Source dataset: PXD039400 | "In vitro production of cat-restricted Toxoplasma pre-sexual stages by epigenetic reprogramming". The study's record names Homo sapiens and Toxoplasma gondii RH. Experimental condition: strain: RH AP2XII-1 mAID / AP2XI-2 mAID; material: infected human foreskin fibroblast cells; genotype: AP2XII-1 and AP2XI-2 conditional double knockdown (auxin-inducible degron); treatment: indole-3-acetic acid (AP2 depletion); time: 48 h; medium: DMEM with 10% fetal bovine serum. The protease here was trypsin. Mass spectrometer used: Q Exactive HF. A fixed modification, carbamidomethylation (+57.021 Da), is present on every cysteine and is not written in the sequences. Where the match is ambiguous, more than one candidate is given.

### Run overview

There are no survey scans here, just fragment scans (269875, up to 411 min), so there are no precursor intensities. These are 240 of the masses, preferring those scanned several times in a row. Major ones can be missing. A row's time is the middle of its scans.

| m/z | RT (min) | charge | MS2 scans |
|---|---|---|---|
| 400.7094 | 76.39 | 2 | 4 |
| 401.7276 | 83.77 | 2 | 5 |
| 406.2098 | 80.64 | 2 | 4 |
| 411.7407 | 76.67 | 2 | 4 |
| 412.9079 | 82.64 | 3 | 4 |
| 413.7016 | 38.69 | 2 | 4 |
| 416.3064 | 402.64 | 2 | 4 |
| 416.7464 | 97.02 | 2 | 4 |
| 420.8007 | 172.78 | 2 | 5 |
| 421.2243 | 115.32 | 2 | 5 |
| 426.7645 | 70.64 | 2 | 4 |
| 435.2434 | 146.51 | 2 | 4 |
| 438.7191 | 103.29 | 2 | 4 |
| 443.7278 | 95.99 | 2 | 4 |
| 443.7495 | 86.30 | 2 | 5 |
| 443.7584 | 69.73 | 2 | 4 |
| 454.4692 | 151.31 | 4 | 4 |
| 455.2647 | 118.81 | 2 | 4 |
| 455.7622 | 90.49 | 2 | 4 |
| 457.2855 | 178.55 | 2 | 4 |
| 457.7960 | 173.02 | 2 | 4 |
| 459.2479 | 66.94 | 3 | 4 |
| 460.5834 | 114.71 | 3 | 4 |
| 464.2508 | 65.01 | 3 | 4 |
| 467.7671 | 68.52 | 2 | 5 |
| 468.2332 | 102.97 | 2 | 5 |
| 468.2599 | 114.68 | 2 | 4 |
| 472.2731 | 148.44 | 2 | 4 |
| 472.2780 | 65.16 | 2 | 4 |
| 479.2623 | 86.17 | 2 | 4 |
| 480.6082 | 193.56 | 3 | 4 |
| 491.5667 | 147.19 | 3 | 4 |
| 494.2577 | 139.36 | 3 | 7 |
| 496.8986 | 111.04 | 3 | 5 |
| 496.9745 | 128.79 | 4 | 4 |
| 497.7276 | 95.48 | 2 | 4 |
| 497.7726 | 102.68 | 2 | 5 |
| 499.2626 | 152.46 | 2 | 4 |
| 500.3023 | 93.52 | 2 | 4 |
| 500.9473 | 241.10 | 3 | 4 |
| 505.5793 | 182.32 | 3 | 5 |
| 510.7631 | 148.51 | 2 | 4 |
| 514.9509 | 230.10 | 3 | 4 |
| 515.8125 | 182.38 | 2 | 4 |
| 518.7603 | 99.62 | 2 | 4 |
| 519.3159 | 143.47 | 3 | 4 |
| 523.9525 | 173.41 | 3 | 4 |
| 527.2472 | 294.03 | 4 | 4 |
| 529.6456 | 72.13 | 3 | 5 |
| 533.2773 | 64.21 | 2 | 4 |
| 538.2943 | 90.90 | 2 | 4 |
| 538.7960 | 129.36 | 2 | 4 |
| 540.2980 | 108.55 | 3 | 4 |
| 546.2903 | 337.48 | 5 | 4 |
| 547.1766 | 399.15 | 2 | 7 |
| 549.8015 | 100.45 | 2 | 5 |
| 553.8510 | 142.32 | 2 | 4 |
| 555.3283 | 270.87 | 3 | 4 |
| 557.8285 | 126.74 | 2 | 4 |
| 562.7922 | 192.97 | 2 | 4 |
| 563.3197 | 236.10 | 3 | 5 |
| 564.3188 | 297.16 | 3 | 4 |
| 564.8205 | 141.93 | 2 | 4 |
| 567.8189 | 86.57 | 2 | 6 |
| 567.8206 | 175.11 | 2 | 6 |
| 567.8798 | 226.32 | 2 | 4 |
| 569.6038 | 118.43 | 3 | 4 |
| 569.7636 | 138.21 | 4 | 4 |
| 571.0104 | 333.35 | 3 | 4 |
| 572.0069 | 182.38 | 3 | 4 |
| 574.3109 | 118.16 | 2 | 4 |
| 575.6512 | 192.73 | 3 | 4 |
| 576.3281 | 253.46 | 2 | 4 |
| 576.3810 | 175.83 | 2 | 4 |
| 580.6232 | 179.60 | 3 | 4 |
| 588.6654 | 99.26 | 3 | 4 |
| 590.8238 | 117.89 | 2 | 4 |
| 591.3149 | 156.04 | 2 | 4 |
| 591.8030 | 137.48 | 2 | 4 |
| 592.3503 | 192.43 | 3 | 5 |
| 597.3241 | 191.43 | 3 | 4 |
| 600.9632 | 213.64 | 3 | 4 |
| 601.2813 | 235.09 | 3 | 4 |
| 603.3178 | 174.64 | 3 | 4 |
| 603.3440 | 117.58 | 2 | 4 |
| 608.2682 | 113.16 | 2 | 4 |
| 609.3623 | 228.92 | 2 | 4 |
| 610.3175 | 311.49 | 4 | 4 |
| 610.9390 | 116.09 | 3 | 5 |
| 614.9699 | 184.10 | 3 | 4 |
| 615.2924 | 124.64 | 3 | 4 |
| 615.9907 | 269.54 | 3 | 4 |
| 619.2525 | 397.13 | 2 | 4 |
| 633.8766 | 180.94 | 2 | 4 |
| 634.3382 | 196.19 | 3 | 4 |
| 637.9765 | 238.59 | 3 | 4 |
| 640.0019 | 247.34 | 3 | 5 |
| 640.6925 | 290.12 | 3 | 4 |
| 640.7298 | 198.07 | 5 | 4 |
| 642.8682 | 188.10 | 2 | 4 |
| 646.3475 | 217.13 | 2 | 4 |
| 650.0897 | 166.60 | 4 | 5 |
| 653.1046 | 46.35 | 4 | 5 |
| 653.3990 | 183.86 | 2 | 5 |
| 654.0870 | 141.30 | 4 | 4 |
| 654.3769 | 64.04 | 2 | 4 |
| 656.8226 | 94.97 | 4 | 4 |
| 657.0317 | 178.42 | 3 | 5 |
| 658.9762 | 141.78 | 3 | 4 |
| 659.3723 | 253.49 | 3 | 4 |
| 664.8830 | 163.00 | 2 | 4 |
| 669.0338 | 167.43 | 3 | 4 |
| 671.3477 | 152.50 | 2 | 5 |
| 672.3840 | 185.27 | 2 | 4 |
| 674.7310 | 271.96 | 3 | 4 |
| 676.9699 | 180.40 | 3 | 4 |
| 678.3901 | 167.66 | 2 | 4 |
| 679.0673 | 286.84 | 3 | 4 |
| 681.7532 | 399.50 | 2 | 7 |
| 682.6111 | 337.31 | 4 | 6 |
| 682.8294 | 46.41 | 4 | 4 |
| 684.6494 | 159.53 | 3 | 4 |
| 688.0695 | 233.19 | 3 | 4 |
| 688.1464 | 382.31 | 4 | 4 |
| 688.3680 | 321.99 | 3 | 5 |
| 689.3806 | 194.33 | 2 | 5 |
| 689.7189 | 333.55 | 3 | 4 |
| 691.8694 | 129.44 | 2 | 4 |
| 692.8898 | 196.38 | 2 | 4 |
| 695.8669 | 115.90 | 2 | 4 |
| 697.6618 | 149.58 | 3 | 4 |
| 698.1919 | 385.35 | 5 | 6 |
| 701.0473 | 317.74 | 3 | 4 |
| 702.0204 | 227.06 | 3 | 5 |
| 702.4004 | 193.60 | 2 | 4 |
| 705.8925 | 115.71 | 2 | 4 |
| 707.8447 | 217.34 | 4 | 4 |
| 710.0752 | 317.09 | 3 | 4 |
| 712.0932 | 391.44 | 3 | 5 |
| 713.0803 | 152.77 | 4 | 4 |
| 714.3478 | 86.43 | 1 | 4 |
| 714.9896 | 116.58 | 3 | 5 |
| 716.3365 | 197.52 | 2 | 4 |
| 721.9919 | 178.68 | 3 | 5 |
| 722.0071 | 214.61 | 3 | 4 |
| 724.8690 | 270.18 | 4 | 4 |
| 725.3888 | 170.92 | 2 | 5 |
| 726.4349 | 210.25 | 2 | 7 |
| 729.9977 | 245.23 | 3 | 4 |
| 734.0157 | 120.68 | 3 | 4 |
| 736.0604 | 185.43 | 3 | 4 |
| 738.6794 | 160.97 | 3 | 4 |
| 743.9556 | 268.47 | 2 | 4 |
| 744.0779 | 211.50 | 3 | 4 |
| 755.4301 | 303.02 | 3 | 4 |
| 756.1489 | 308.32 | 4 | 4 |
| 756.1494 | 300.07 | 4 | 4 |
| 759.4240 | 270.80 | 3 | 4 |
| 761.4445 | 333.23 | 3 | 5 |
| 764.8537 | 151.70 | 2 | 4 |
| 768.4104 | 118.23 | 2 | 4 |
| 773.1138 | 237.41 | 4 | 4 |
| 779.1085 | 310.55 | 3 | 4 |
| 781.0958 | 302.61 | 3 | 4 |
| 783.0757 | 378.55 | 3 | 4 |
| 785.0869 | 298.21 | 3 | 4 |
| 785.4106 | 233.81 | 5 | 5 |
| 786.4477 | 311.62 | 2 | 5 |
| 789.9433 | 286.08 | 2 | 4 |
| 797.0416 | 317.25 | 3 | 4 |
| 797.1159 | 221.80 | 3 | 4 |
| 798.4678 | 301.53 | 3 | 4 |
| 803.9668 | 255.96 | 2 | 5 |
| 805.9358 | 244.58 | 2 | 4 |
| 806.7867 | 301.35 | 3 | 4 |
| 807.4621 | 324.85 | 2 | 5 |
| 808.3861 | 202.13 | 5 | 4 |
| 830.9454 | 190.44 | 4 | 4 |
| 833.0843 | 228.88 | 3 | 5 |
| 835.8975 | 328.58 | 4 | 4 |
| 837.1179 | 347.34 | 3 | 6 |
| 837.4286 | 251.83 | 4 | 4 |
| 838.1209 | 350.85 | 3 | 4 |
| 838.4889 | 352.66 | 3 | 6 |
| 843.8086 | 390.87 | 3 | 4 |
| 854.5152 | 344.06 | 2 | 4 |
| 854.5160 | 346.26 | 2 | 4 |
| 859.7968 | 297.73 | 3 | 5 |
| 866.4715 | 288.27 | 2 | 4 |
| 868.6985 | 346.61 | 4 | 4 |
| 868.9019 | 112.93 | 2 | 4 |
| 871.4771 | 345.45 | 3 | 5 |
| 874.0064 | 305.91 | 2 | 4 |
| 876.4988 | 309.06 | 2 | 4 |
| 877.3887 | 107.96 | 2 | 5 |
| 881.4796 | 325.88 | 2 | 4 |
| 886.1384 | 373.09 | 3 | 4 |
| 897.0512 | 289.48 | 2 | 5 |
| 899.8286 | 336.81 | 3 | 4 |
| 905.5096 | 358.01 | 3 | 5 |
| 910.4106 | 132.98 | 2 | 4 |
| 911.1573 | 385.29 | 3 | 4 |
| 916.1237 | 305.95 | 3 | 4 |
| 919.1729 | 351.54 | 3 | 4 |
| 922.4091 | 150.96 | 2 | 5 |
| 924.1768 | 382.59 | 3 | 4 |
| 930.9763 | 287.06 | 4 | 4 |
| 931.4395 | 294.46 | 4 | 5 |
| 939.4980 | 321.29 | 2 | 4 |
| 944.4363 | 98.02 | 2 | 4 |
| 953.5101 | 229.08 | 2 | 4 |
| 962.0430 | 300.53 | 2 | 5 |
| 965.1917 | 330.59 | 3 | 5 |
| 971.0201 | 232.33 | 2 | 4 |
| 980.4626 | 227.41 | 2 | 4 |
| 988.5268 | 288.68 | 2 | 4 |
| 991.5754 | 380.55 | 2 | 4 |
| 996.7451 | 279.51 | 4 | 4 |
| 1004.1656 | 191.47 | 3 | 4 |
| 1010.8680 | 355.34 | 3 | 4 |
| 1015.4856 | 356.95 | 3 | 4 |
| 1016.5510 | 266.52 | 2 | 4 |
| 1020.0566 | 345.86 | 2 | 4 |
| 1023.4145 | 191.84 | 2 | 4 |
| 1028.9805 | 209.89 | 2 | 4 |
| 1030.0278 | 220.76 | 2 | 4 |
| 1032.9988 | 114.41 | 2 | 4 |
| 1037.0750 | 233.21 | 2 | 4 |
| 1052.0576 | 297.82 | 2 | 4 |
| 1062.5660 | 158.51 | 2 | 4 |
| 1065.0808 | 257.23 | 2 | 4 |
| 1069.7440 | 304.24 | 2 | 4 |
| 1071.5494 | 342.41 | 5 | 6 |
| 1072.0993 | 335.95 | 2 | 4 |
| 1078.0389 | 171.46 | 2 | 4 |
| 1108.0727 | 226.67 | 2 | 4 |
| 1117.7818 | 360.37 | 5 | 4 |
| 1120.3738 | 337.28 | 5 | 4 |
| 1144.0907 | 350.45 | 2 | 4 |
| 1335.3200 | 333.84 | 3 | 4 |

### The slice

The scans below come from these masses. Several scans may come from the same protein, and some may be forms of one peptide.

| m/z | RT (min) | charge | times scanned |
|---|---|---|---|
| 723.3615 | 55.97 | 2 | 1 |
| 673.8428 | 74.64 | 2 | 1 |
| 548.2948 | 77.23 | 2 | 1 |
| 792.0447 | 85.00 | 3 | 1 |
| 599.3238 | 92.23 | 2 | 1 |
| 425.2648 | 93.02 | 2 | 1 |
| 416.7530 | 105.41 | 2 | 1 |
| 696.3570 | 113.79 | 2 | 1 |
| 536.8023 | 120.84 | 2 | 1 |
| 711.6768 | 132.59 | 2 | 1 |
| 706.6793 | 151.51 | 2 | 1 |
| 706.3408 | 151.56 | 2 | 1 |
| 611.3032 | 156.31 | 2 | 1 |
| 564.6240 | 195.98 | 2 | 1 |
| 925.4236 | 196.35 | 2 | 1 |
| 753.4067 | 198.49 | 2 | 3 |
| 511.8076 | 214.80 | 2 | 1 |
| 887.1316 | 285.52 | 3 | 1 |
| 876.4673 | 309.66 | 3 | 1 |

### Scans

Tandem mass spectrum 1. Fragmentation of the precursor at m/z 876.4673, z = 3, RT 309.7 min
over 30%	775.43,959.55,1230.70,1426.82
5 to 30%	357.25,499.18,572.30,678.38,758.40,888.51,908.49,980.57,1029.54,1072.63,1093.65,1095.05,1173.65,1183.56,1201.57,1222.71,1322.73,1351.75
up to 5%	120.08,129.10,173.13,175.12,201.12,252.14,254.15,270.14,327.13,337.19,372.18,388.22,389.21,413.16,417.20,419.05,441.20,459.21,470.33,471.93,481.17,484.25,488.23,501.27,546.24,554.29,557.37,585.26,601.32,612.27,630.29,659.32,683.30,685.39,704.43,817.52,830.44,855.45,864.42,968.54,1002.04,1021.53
Interpreted peaks:
175.12  y1+
678.38  y5+
775.43  y6+
388.22  y6++
888.51  y7+
959.55  y8+
1072.63  y9+
1230.70  y11+
1426.82  y13+
1201.57  b13+
758.40  y6-NH3+
327.13  b4-H2O+
499.18  b6-H2O+
612.27  b7-H2O+
683.30  b8-H2O+
1183.56  b13-H2O+
254.15  internal-PVG
488.23  internal-PGFW
120.08  Imm-F
Candidates: {"ESGAGDLAGSDKLPVGTLALPGFWLR": "90%"}
Looks chimeric with: ISSIEEIYLFSLPIK (2+, m/z 876.50): b2+ 201.12, y3+ 357.25, y4+ 470.33, y5+ 557.37, b6+ 659.32, y6+ 704.43, y7+ 817.52, y10+ 1222.71, y11+ 1351.75

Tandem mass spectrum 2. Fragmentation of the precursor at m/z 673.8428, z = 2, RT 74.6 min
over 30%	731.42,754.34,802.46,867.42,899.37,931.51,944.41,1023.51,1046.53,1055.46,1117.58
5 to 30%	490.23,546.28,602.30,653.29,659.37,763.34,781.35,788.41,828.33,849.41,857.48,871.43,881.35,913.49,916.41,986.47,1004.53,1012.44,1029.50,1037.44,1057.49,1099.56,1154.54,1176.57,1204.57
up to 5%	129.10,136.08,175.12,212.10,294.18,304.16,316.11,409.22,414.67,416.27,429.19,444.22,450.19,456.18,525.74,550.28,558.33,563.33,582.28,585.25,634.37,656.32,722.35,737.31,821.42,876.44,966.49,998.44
Interpreted peaks:
175.12  y1+
416.27  y3+
563.33  y4+
634.37  y5+
731.42  y6+
802.46  y7+
931.51  y8+
1046.53  y9+
1117.58  y10+
913.49  y8-H2O+
1029.50  y9-NH3+
1099.56  y10-H2O+
550.28  y10-H2O++
212.10  b3-H2O+
1154.54  b12-H2O+
316.11  internal-ADE
Candidates: {"ASAADEAPAFQIR": "99%"}
Looks chimeric with: TSMHQENAVGVLTYGEER (3+, m/z 674.32): y2+ 304.16, y4+ 490.23, b5+ 585.25, y5+ 653.29, y6+ 754.34, b7+ 828.33, y7+ 867.42, b8+ 899.37, y8+ 966.49, b9+ 998.44, y9+ 1023.51, b10+ 1055.46

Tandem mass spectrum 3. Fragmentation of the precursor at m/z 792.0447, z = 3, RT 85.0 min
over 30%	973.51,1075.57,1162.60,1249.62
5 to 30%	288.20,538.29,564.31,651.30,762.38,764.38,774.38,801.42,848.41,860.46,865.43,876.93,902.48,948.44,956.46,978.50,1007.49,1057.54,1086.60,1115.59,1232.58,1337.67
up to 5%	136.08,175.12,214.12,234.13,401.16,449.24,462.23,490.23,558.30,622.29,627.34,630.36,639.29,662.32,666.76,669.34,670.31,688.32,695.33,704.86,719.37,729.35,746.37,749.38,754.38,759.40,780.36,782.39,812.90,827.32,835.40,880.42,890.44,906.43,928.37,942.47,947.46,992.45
Interpreted peaks:
175.12  y1+
288.20  y2+
630.36  y6+
801.42  y8+
902.48  y9+
973.51  y10+
1086.60  y11+
1337.67  y14+
669.34  y14++
704.86  y15++
762.38  y16++
812.90  y17++
848.41  y18++
876.93  y19++
1007.49  y21++
214.12  b2+
462.23  b4+
948.44  y20-NH3++
Candidates: {"VNFTCGATDAGGHIATGNAVGDIR": "99%"}
Looks chimeric with: IGYSSPLTLSDQSSK (2+, m/z 791.90): y4+ 449.24, y6+ 651.30, y7+ 764.38, y8+ 865.43, y10+ 1075.57, y11+ 1162.60, y12+ 1249.62

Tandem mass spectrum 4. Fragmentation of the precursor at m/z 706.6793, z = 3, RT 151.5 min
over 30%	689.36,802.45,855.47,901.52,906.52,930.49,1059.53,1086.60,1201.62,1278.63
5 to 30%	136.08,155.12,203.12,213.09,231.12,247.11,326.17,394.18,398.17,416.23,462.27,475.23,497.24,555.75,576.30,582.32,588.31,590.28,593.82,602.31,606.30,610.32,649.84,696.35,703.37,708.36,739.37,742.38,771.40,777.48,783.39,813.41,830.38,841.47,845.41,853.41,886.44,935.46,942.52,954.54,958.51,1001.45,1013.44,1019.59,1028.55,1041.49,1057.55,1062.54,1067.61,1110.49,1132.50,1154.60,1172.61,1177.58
Interpreted peaks:
576.30  y5+
1062.54  y9+
1177.58  y10+
1278.63  y11+
696.35  y12++
783.39  y14++
231.12  b2+
935.46  y17-NH3++
203.12  a2+
136.08  Imm-Y
Candidates: {"VMASYSSITDMELIKDDAK with an M+1 precursor": "90%"}

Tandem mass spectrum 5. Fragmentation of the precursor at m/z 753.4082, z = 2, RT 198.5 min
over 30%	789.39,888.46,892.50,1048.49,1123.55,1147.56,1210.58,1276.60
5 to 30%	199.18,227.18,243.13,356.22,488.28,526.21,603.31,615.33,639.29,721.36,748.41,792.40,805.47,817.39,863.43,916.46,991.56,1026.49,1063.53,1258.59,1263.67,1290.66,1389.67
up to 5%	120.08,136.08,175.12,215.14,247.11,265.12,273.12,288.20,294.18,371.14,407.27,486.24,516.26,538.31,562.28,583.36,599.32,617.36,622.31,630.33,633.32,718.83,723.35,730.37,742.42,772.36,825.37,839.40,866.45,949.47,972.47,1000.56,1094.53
Interpreted peaks:
294.18  y2+
407.27  y3+
538.31  y4+
805.47  y7+
892.50  y8+
991.56  y9+
1263.67  y12+
243.13  b2+
215.14  a2+
120.08  Imm-F
Candidates: {"IESQGVSGPLMLFK": "90%"}
Looks chimeric with: ILEVCVWDAELR (2+, m/z 751.89): y1+ 175.12, b2+ 227.18, y2+ 288.20, b3+ 356.22, y4+ 488.28, y5+ 603.31, y6+ 789.39, y7+ 888.46, y8+ 1048.49, y9+ 1147.56, y10+ 1276.60

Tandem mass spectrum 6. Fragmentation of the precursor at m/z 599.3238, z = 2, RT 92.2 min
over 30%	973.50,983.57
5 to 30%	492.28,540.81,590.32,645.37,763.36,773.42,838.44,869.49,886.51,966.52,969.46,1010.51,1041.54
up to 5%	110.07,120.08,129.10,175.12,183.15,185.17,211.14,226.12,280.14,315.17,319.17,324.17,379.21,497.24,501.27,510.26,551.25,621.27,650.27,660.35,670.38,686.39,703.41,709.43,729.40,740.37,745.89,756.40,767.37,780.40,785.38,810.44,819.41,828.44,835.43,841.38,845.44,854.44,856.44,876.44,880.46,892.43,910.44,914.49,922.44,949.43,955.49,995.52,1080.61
Interpreted peaks:
175.12  y1+
756.40  y6+
869.49  y7+
1041.54  y9+
660.35  b6+
910.44  b8+
892.43  b8-H2O+
590.32  p-H2O++
120.08  Imm-F
Candidates: {"RGDLFAYSIR": "90%"}

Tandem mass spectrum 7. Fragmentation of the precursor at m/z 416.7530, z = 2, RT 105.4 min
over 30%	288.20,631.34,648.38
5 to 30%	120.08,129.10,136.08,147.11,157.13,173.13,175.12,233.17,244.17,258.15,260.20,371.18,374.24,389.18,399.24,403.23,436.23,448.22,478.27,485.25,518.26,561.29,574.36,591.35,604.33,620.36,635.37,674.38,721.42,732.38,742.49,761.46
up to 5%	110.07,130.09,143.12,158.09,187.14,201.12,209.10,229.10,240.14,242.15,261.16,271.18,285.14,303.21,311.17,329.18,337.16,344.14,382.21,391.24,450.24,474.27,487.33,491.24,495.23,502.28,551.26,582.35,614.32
Interpreted peaks:
147.11  y1+
260.20  y2+
391.24  y3+
478.27  y4+
591.35  y5+
648.38  y6+
761.46  y7+
242.15  b3+
129.10  y1-H2O+
130.09  y1-NH3+
631.34  y6-NH3+
157.13  a2+
240.14  internal-GIS-H2O
258.15  internal-GIS
Candidates: {"ALGISMLK": "99%"}

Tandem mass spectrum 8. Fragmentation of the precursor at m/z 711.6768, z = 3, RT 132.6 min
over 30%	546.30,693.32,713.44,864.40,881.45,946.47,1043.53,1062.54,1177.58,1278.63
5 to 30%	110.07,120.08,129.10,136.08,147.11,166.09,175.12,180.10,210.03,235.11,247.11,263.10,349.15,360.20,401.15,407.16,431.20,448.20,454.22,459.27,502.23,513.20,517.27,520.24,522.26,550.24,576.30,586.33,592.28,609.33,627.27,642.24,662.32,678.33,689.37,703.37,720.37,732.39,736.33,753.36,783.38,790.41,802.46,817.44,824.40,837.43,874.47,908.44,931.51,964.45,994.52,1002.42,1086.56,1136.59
Interpreted peaks:
147.11  y1+
448.20  y4+
576.30  y5+
689.37  y6+
802.46  y7+
931.51  y8+
1062.54  y9+
1177.58  y10+
1278.63  y11+
783.38  y14++
908.44  y16++
247.11  b2+
129.10  y1-H2O+
550.24  b5-H2O+
136.08  Imm-Y
Candidates: {"VM[+15.9949]ASYSSITDMELIKDDAK": "99%"}

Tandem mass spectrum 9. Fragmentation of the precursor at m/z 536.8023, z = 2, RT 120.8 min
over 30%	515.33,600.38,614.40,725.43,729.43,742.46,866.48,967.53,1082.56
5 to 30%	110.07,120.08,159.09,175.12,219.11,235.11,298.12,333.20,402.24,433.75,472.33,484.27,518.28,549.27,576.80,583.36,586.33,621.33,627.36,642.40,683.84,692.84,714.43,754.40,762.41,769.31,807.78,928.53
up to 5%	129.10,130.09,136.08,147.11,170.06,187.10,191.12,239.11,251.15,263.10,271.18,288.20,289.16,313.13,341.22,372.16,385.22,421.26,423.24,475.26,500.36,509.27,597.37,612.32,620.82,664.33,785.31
Interpreted peaks:
175.12  y1+
289.16  y2+
402.24  y3+
515.33  y4+
614.40  y5+
742.46  y6+
928.53  y7+
385.22  y3-NH3+
597.37  y5-NH3+
725.43  y6-NH3+
313.13  b3-H2O+
341.22  internal-QVL
159.09  Imm-W
Candidates: {"GSWQVLLNR": "99%"}

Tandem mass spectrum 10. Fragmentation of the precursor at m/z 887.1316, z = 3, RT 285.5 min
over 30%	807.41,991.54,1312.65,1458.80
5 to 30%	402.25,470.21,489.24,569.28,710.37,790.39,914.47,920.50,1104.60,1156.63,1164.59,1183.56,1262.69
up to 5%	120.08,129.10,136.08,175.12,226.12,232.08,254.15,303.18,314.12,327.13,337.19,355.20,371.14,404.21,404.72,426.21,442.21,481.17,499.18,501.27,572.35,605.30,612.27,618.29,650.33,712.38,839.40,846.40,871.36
Interpreted peaks:
175.12  y1+
710.37  y5+
807.41  y6+
404.21  y6++
920.50  y7+
991.54  y8+
1104.60  y9+
1262.69  y11+
1458.80  y13+
489.24  y3-NH3+
790.39  y6-NH3+
327.13  b4-H2O+
499.18  b6-H2O+
612.27  b7-H2O+
1183.56  b13-H2O+
254.15  internal-PVG
355.20  internal-PVGT
120.08  Imm-F
Candidates: {"ESGAGDLAGSDKLPVGTLALPGFW[+31.9898]LR": "40%", "none of these": "60%"}

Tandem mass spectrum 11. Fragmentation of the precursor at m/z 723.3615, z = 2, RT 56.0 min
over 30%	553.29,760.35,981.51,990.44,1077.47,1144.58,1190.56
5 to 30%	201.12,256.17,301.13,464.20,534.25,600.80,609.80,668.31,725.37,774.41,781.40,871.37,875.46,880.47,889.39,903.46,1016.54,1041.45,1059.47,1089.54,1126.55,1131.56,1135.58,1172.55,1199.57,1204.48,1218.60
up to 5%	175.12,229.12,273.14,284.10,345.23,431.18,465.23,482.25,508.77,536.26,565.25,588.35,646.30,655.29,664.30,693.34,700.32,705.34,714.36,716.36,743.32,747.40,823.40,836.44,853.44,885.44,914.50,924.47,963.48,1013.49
Interpreted peaks:
175.12  y1+
534.25  y4+
760.35  y6+
889.39  y7+
990.44  y8+
1077.47  y9+
1190.56  y10+
256.17  b3+
743.32  y6-NH3+
871.37  y7-H2O+
1059.47  y9-H2O+
1172.55  y10-H2O+
714.36  p-H2O++
201.12  internal-LS
Candidates: {"AAILSTEPEEETR": "99%"}

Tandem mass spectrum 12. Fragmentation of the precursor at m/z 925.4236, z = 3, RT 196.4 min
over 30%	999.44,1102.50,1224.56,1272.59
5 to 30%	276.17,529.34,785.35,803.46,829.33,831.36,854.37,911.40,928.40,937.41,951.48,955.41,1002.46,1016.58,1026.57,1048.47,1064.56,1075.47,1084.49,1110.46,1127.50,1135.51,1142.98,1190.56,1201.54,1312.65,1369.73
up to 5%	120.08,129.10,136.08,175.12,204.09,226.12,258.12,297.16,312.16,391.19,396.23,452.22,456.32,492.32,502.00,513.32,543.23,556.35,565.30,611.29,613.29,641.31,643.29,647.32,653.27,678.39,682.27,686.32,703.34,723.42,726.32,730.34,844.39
Interpreted peaks:
175.12  y1+
276.17  y2+
391.19  y3+
682.27  y5+
829.33  y6+
928.40  y7+
999.44  y8+
1127.50  y9+
1224.56  y10+
611.29  b6+
854.37  b8+
955.41  b9+
1102.50  b10+
1201.54  b11+
1272.59  b12+
1110.46  y9-NH3+
937.41  b9-H2O+
543.23  b10-NH3++
226.12  internal-PQ
297.16  internal-PQA
396.23  internal-PQAV
120.08  Imm-F
136.08  Imm-Y
Candidates: {"DGSLTHDQTFVAYNPQAVFCMDTR with an M+1 precursor": "95%"}

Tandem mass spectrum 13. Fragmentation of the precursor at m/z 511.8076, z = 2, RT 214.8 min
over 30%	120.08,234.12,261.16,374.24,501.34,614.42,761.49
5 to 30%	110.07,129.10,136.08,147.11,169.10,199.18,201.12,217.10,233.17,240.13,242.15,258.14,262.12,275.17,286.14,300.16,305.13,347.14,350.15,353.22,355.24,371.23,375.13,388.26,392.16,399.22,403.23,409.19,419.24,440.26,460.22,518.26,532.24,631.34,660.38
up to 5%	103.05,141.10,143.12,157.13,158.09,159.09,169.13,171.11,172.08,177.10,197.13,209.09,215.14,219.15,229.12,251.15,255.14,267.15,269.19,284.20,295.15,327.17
Interpreted peaks:
147.11  y1+
275.17  y2+
388.26  y3+
501.34  y4+
614.42  y5+
761.49  y6+
262.12  b2+
409.19  b3+
129.10  y1-H2O+
258.14  y2-NH3+
371.23  y3-NH3+
392.16  b3-NH3+
234.12  a2+
233.17  internal-FL-CO
242.15  internal-LQ
261.16  internal-FL
267.15  internal-FF-CO
295.15  internal-FF
355.24  internal-LLQ
374.24  internal-FLL
120.08  Imm-F
Candidates: {"NFFLLLQK": "99%"}

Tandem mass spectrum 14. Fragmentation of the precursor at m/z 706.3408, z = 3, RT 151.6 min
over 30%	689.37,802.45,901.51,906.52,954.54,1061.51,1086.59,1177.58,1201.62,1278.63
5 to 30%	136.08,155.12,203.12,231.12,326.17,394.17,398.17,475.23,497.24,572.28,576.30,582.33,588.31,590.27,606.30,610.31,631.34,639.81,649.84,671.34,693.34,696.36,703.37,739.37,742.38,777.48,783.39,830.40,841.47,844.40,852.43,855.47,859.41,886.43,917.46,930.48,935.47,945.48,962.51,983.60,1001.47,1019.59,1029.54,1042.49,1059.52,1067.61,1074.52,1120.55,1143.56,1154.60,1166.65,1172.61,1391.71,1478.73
Against scan 8, the neutral mass is about 16.01 Da lighter. Shared peaks include that scan's y5+, y10+, y11+ and y14++.
Interpreted peaks:
576.30  y5+
1177.58  y10+
1278.63  y11+
639.81  y11++
1391.71  y12+
696.36  y12++
1478.73  y13+
783.39  y14++
231.12  b2+
203.12  a2+
136.08  Imm-Y
Candidates: {"VMASYSSITDMELIKDDAK": "90%"}

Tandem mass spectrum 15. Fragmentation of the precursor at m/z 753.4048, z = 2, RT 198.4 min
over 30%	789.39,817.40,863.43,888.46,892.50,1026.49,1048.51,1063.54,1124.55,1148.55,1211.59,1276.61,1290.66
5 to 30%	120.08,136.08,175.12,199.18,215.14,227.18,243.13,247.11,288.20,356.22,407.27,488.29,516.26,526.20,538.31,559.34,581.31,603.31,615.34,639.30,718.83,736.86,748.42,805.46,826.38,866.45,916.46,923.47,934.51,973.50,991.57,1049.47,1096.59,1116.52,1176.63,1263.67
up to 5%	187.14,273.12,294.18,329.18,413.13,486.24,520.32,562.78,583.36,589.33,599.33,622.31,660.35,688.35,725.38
Same precursor as scan 5 and at about the same time. Recurring here: scan 5's b2+, y2+, y3+, y4+, y7+, y8+, y9+ and y12+.
Interpreted peaks:
294.18  y2+
407.27  y3+
538.31  y4+
805.46  y7+
892.50  y8+
991.57  y9+
1176.63  y11+
1263.67  y12+
243.13  b2+
688.35  y13-NH3++
215.14  a2+
120.08  Imm-F
Candidates: {"IESQGVSGPLMLFK": "90%", "TLGGIFVSDVFHGR with an M+1 precursor": "5%"}
More than one sequence is compatible with the scan.
Looks chimeric with: ILEVCVWDAELR (2+, m/z 751.89): y1+ 175.12, b2+ 227.18, y2+ 288.20, b3+ 356.22, y4+ 488.29, y5+ 603.31, y6+ 789.39, y7+ 888.46, y10+ 1276.61

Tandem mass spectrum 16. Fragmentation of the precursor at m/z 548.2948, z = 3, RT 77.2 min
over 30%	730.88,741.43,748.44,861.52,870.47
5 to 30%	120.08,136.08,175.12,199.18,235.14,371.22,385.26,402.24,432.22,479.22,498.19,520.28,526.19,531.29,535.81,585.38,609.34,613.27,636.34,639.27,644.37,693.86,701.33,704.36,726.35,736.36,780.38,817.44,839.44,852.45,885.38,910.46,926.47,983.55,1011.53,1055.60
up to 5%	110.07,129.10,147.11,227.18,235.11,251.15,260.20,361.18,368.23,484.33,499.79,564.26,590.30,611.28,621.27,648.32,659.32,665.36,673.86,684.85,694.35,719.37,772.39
Interpreted peaks:
175.12  y1+
361.18  y3+
613.27  y5+
726.35  y6+
839.44  y7+
910.46  y8+
1011.53  y9+
590.30  y11++
251.15  b2+
110.07  Imm-H
Candidates: {"LHVNPATALLHDGER": "90%"}
Looks chimeric with: ILEPLVQER (2+, m/z 548.82): b2+ 227.18, y3+ 432.22, y4+ 531.29, y5+ 644.37, y6+ 741.43, y7+ 870.47, y8+ 983.55

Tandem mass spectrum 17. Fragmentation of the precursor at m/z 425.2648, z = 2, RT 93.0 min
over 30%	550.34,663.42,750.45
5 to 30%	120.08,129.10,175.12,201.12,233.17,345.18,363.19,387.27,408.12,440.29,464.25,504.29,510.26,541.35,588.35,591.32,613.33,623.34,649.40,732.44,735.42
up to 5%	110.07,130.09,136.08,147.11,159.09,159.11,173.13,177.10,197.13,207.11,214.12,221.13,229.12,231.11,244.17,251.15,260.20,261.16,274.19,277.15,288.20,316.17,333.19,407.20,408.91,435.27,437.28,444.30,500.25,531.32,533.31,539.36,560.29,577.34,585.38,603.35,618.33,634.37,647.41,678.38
Interpreted peaks:
175.12  y1+
274.19  y2+
387.27  y3+
550.34  y4+
663.42  y5+
750.45  y6+
533.31  y4-NH3+
732.44  y6-H2O+
159.11  a2+
173.13  internal-SL-CO
201.12  internal-SL
277.15  internal-LY
136.08  Imm-Y
Candidates: {"VSLYLVR": "99%"}

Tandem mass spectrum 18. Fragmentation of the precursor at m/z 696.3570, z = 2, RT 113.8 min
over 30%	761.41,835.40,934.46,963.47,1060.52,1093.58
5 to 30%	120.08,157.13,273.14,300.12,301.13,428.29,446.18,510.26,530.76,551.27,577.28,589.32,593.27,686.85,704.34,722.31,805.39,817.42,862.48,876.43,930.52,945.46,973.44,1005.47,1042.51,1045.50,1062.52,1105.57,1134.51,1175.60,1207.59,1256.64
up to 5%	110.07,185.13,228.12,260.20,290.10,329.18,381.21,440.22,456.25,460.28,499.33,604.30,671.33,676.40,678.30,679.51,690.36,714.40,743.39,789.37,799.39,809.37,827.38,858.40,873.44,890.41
Interpreted peaks:
551.27  y5+
761.41  y7+
381.21  y7++
876.43  y8+
963.47  y9+
1060.52  y10+
530.76  y10++
1207.59  y11+
604.30  y11++
185.13  b2+
743.39  y7-H2O+
945.46  y9-H2O+
1042.51  y10-H2O+
157.13  a2+
300.12  internal-PSD
510.26  internal-PSDPL
120.08  Imm-F
Candidates: {"AIFPSDPLSTESK": "99%"}
Looks chimeric with: HYYLLDEAELK (2+, m/z 697.36): y2+ 260.20, b2+ 301.13, y4+ 460.28, b4+ 577.28, y5+ 589.32, b5+ 690.36, b6+ 805.39, y8+ 930.52, b8+ 1005.47, y9+ 1093.58, b9+ 1134.51, y10+ 1256.64

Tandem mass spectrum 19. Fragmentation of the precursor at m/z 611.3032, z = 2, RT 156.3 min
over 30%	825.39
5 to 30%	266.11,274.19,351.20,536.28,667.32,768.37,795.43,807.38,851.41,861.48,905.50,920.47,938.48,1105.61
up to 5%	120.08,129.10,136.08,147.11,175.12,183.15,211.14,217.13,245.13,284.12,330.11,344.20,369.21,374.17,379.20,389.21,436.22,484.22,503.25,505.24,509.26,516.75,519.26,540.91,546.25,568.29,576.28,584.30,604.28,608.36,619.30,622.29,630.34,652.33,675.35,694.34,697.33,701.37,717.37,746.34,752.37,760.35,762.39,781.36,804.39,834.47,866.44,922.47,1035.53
Interpreted peaks:
175.12  y1+
274.19  y2+
389.21  y3+
536.28  y4+
667.32  y5+
768.37  y6+
825.39  y7+
938.48  y8+
1035.53  y9+
284.12  b3+
519.26  y4-NH3+
807.38  y7-H2O+
920.47  y8-H2O+
509.26  y9-H2O++
266.11  b3-H2O+
379.20  b4-H2O+
436.22  b5-H2O+
183.15  internal-PL-CO
211.14  internal-PL
369.21  internal-PLGT
120.08  Imm-F
Candidates: {"EGPLGTMFDVR": "99%"}

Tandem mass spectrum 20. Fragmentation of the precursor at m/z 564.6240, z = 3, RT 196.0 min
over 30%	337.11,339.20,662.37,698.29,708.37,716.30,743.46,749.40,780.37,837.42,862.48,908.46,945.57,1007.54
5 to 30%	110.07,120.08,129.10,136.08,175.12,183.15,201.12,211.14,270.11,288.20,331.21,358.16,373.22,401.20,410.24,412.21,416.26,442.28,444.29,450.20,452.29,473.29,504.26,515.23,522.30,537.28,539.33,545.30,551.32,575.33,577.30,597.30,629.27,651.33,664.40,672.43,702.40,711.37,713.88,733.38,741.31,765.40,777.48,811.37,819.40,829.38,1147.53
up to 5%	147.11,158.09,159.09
Interpreted peaks:
175.12  y1+
331.21  y3+
444.29  y4+
575.33  y5+
662.37  y6+
749.40  y7+
862.48  y8+
515.23  b4+
629.27  b5+
716.30  b6+
829.38  b7+
158.09  y1-NH3+
698.29  b6-H2O+
811.37  b7-H2O+
110.07  Imm-H
120.08  Imm-F
Candidates: {"TFEHNSILSSMLGVR with an M+1 precursor": "99%"}

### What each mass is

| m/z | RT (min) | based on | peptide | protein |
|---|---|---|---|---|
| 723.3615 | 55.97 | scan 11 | AAILSTEPEEETR | Nucleosome assembly protein, putative (A0A0F7V1G2) |
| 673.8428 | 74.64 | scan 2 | ASAADEAPAFQIR | Nucleosome assembly protein, putative (A0A0F7V1G2) |
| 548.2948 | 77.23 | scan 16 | LHVNPATALLHDGER | Vacuolar import/degradation Vid27 C-terminal domain-containing protein (A0A7J6KE39) |
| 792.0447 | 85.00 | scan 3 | VNFTCGATDAGGHIATGNAVGDIR | Vacuolar import/degradation Vid27 C-terminal domain-containing protein (A0A7J6KE39) |
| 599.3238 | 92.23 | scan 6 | RGDLFAYSIR | Vacuolar import/degradation Vid27 C-terminal domain-containing protein (A0A7J6KE39) |
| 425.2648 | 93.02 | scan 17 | VSLYLVR | Vacuolar import/degradation Vid27 C-terminal domain-containing protein (A0A7J6KE39) |
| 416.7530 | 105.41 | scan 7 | ALGISMLK | Transmembrane protein (A0A125YW86) |
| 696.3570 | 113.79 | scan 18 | AIFPSDPLSTESK | Transmembrane protein (A0A125YW86) |
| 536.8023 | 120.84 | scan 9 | GSWQVLLNR | Transmembrane protein (A0A125YW86) |
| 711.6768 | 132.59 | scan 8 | VM[+15.9949]ASYSSITDMELIKDDAK | Transmembrane protein (A0A125YW86) |
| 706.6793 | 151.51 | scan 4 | VMASYSSITDMELIKDDAK with an M+1 precursor | Transmembrane protein (A0A125YW86) |
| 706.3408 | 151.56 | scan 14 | VMASYSSITDMELIKDDAK | Transmembrane protein (A0A125YW86) |
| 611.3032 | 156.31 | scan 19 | EGPLGTMFDVR | Transmembrane protein (A0A125YW86) |
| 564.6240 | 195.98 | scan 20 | TFEHNSILSSMLGVR with an M+1 precursor | Nucleosome assembly protein, putative (A0A0F7V1G2) |
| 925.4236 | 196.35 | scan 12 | DGSLTHDQTFVAYNPQAVFCMDTR with an M+1 precursor | Vacuolar import/degradation Vid27 C-terminal domain-containing protein (A0A7J6KE39) |
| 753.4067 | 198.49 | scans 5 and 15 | IESQGVSGPLMLFK | Transmembrane protein (A0A125YW86) |
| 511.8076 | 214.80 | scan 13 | NFFLLLQK | Vacuolar import/degradation Vid27 C-terminal domain-containing protein (A0A7J6KE39) |
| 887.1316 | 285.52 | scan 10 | ESGAGDLAGSDKLPVGTLALPGFW[+31.9898]LR (only a guess) | Nucleosome assembly protein, putative (A0A0F7V1G2), if the peptide is right |
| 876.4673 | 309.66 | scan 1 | ESGAGDLAGSDKLPVGTLALPGFWLR | Nucleosome assembly protein, putative (A0A0F7V1G2) |

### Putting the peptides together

- Scans 1, 2, 11 and 20: 4 peptides of Nucleosome assembly protein, putative (BN1205_078100, A0A0F7V1G2, Toxoplasma gondii). These scans cover residues 455-467 and 574-627 of its 826 residues. Scan 10 may belong here too.
- Scans 3, 6, 12, 13, 16 and 17: 6 peptides of Vacuolar import/degradation Vid27 C-terminal domain-containing protein (TGRH88_005320, A0A7J6KE39, Toxoplasma gondii). These scans cover residues 42-48, 291-298, 438-452, 494-517, 533-556 and 678-687 of its 726 residues.
- Scans 4, 5, 7, 8, 9, 14, 15, 18 and 19: 6 peptides of Transmembrane protein (TGVEG_320740, A0A125YW86, Toxoplasma gondii). These scans cover residues 177-185, 195-202, 205-223 and 276-313 of its 333 residues.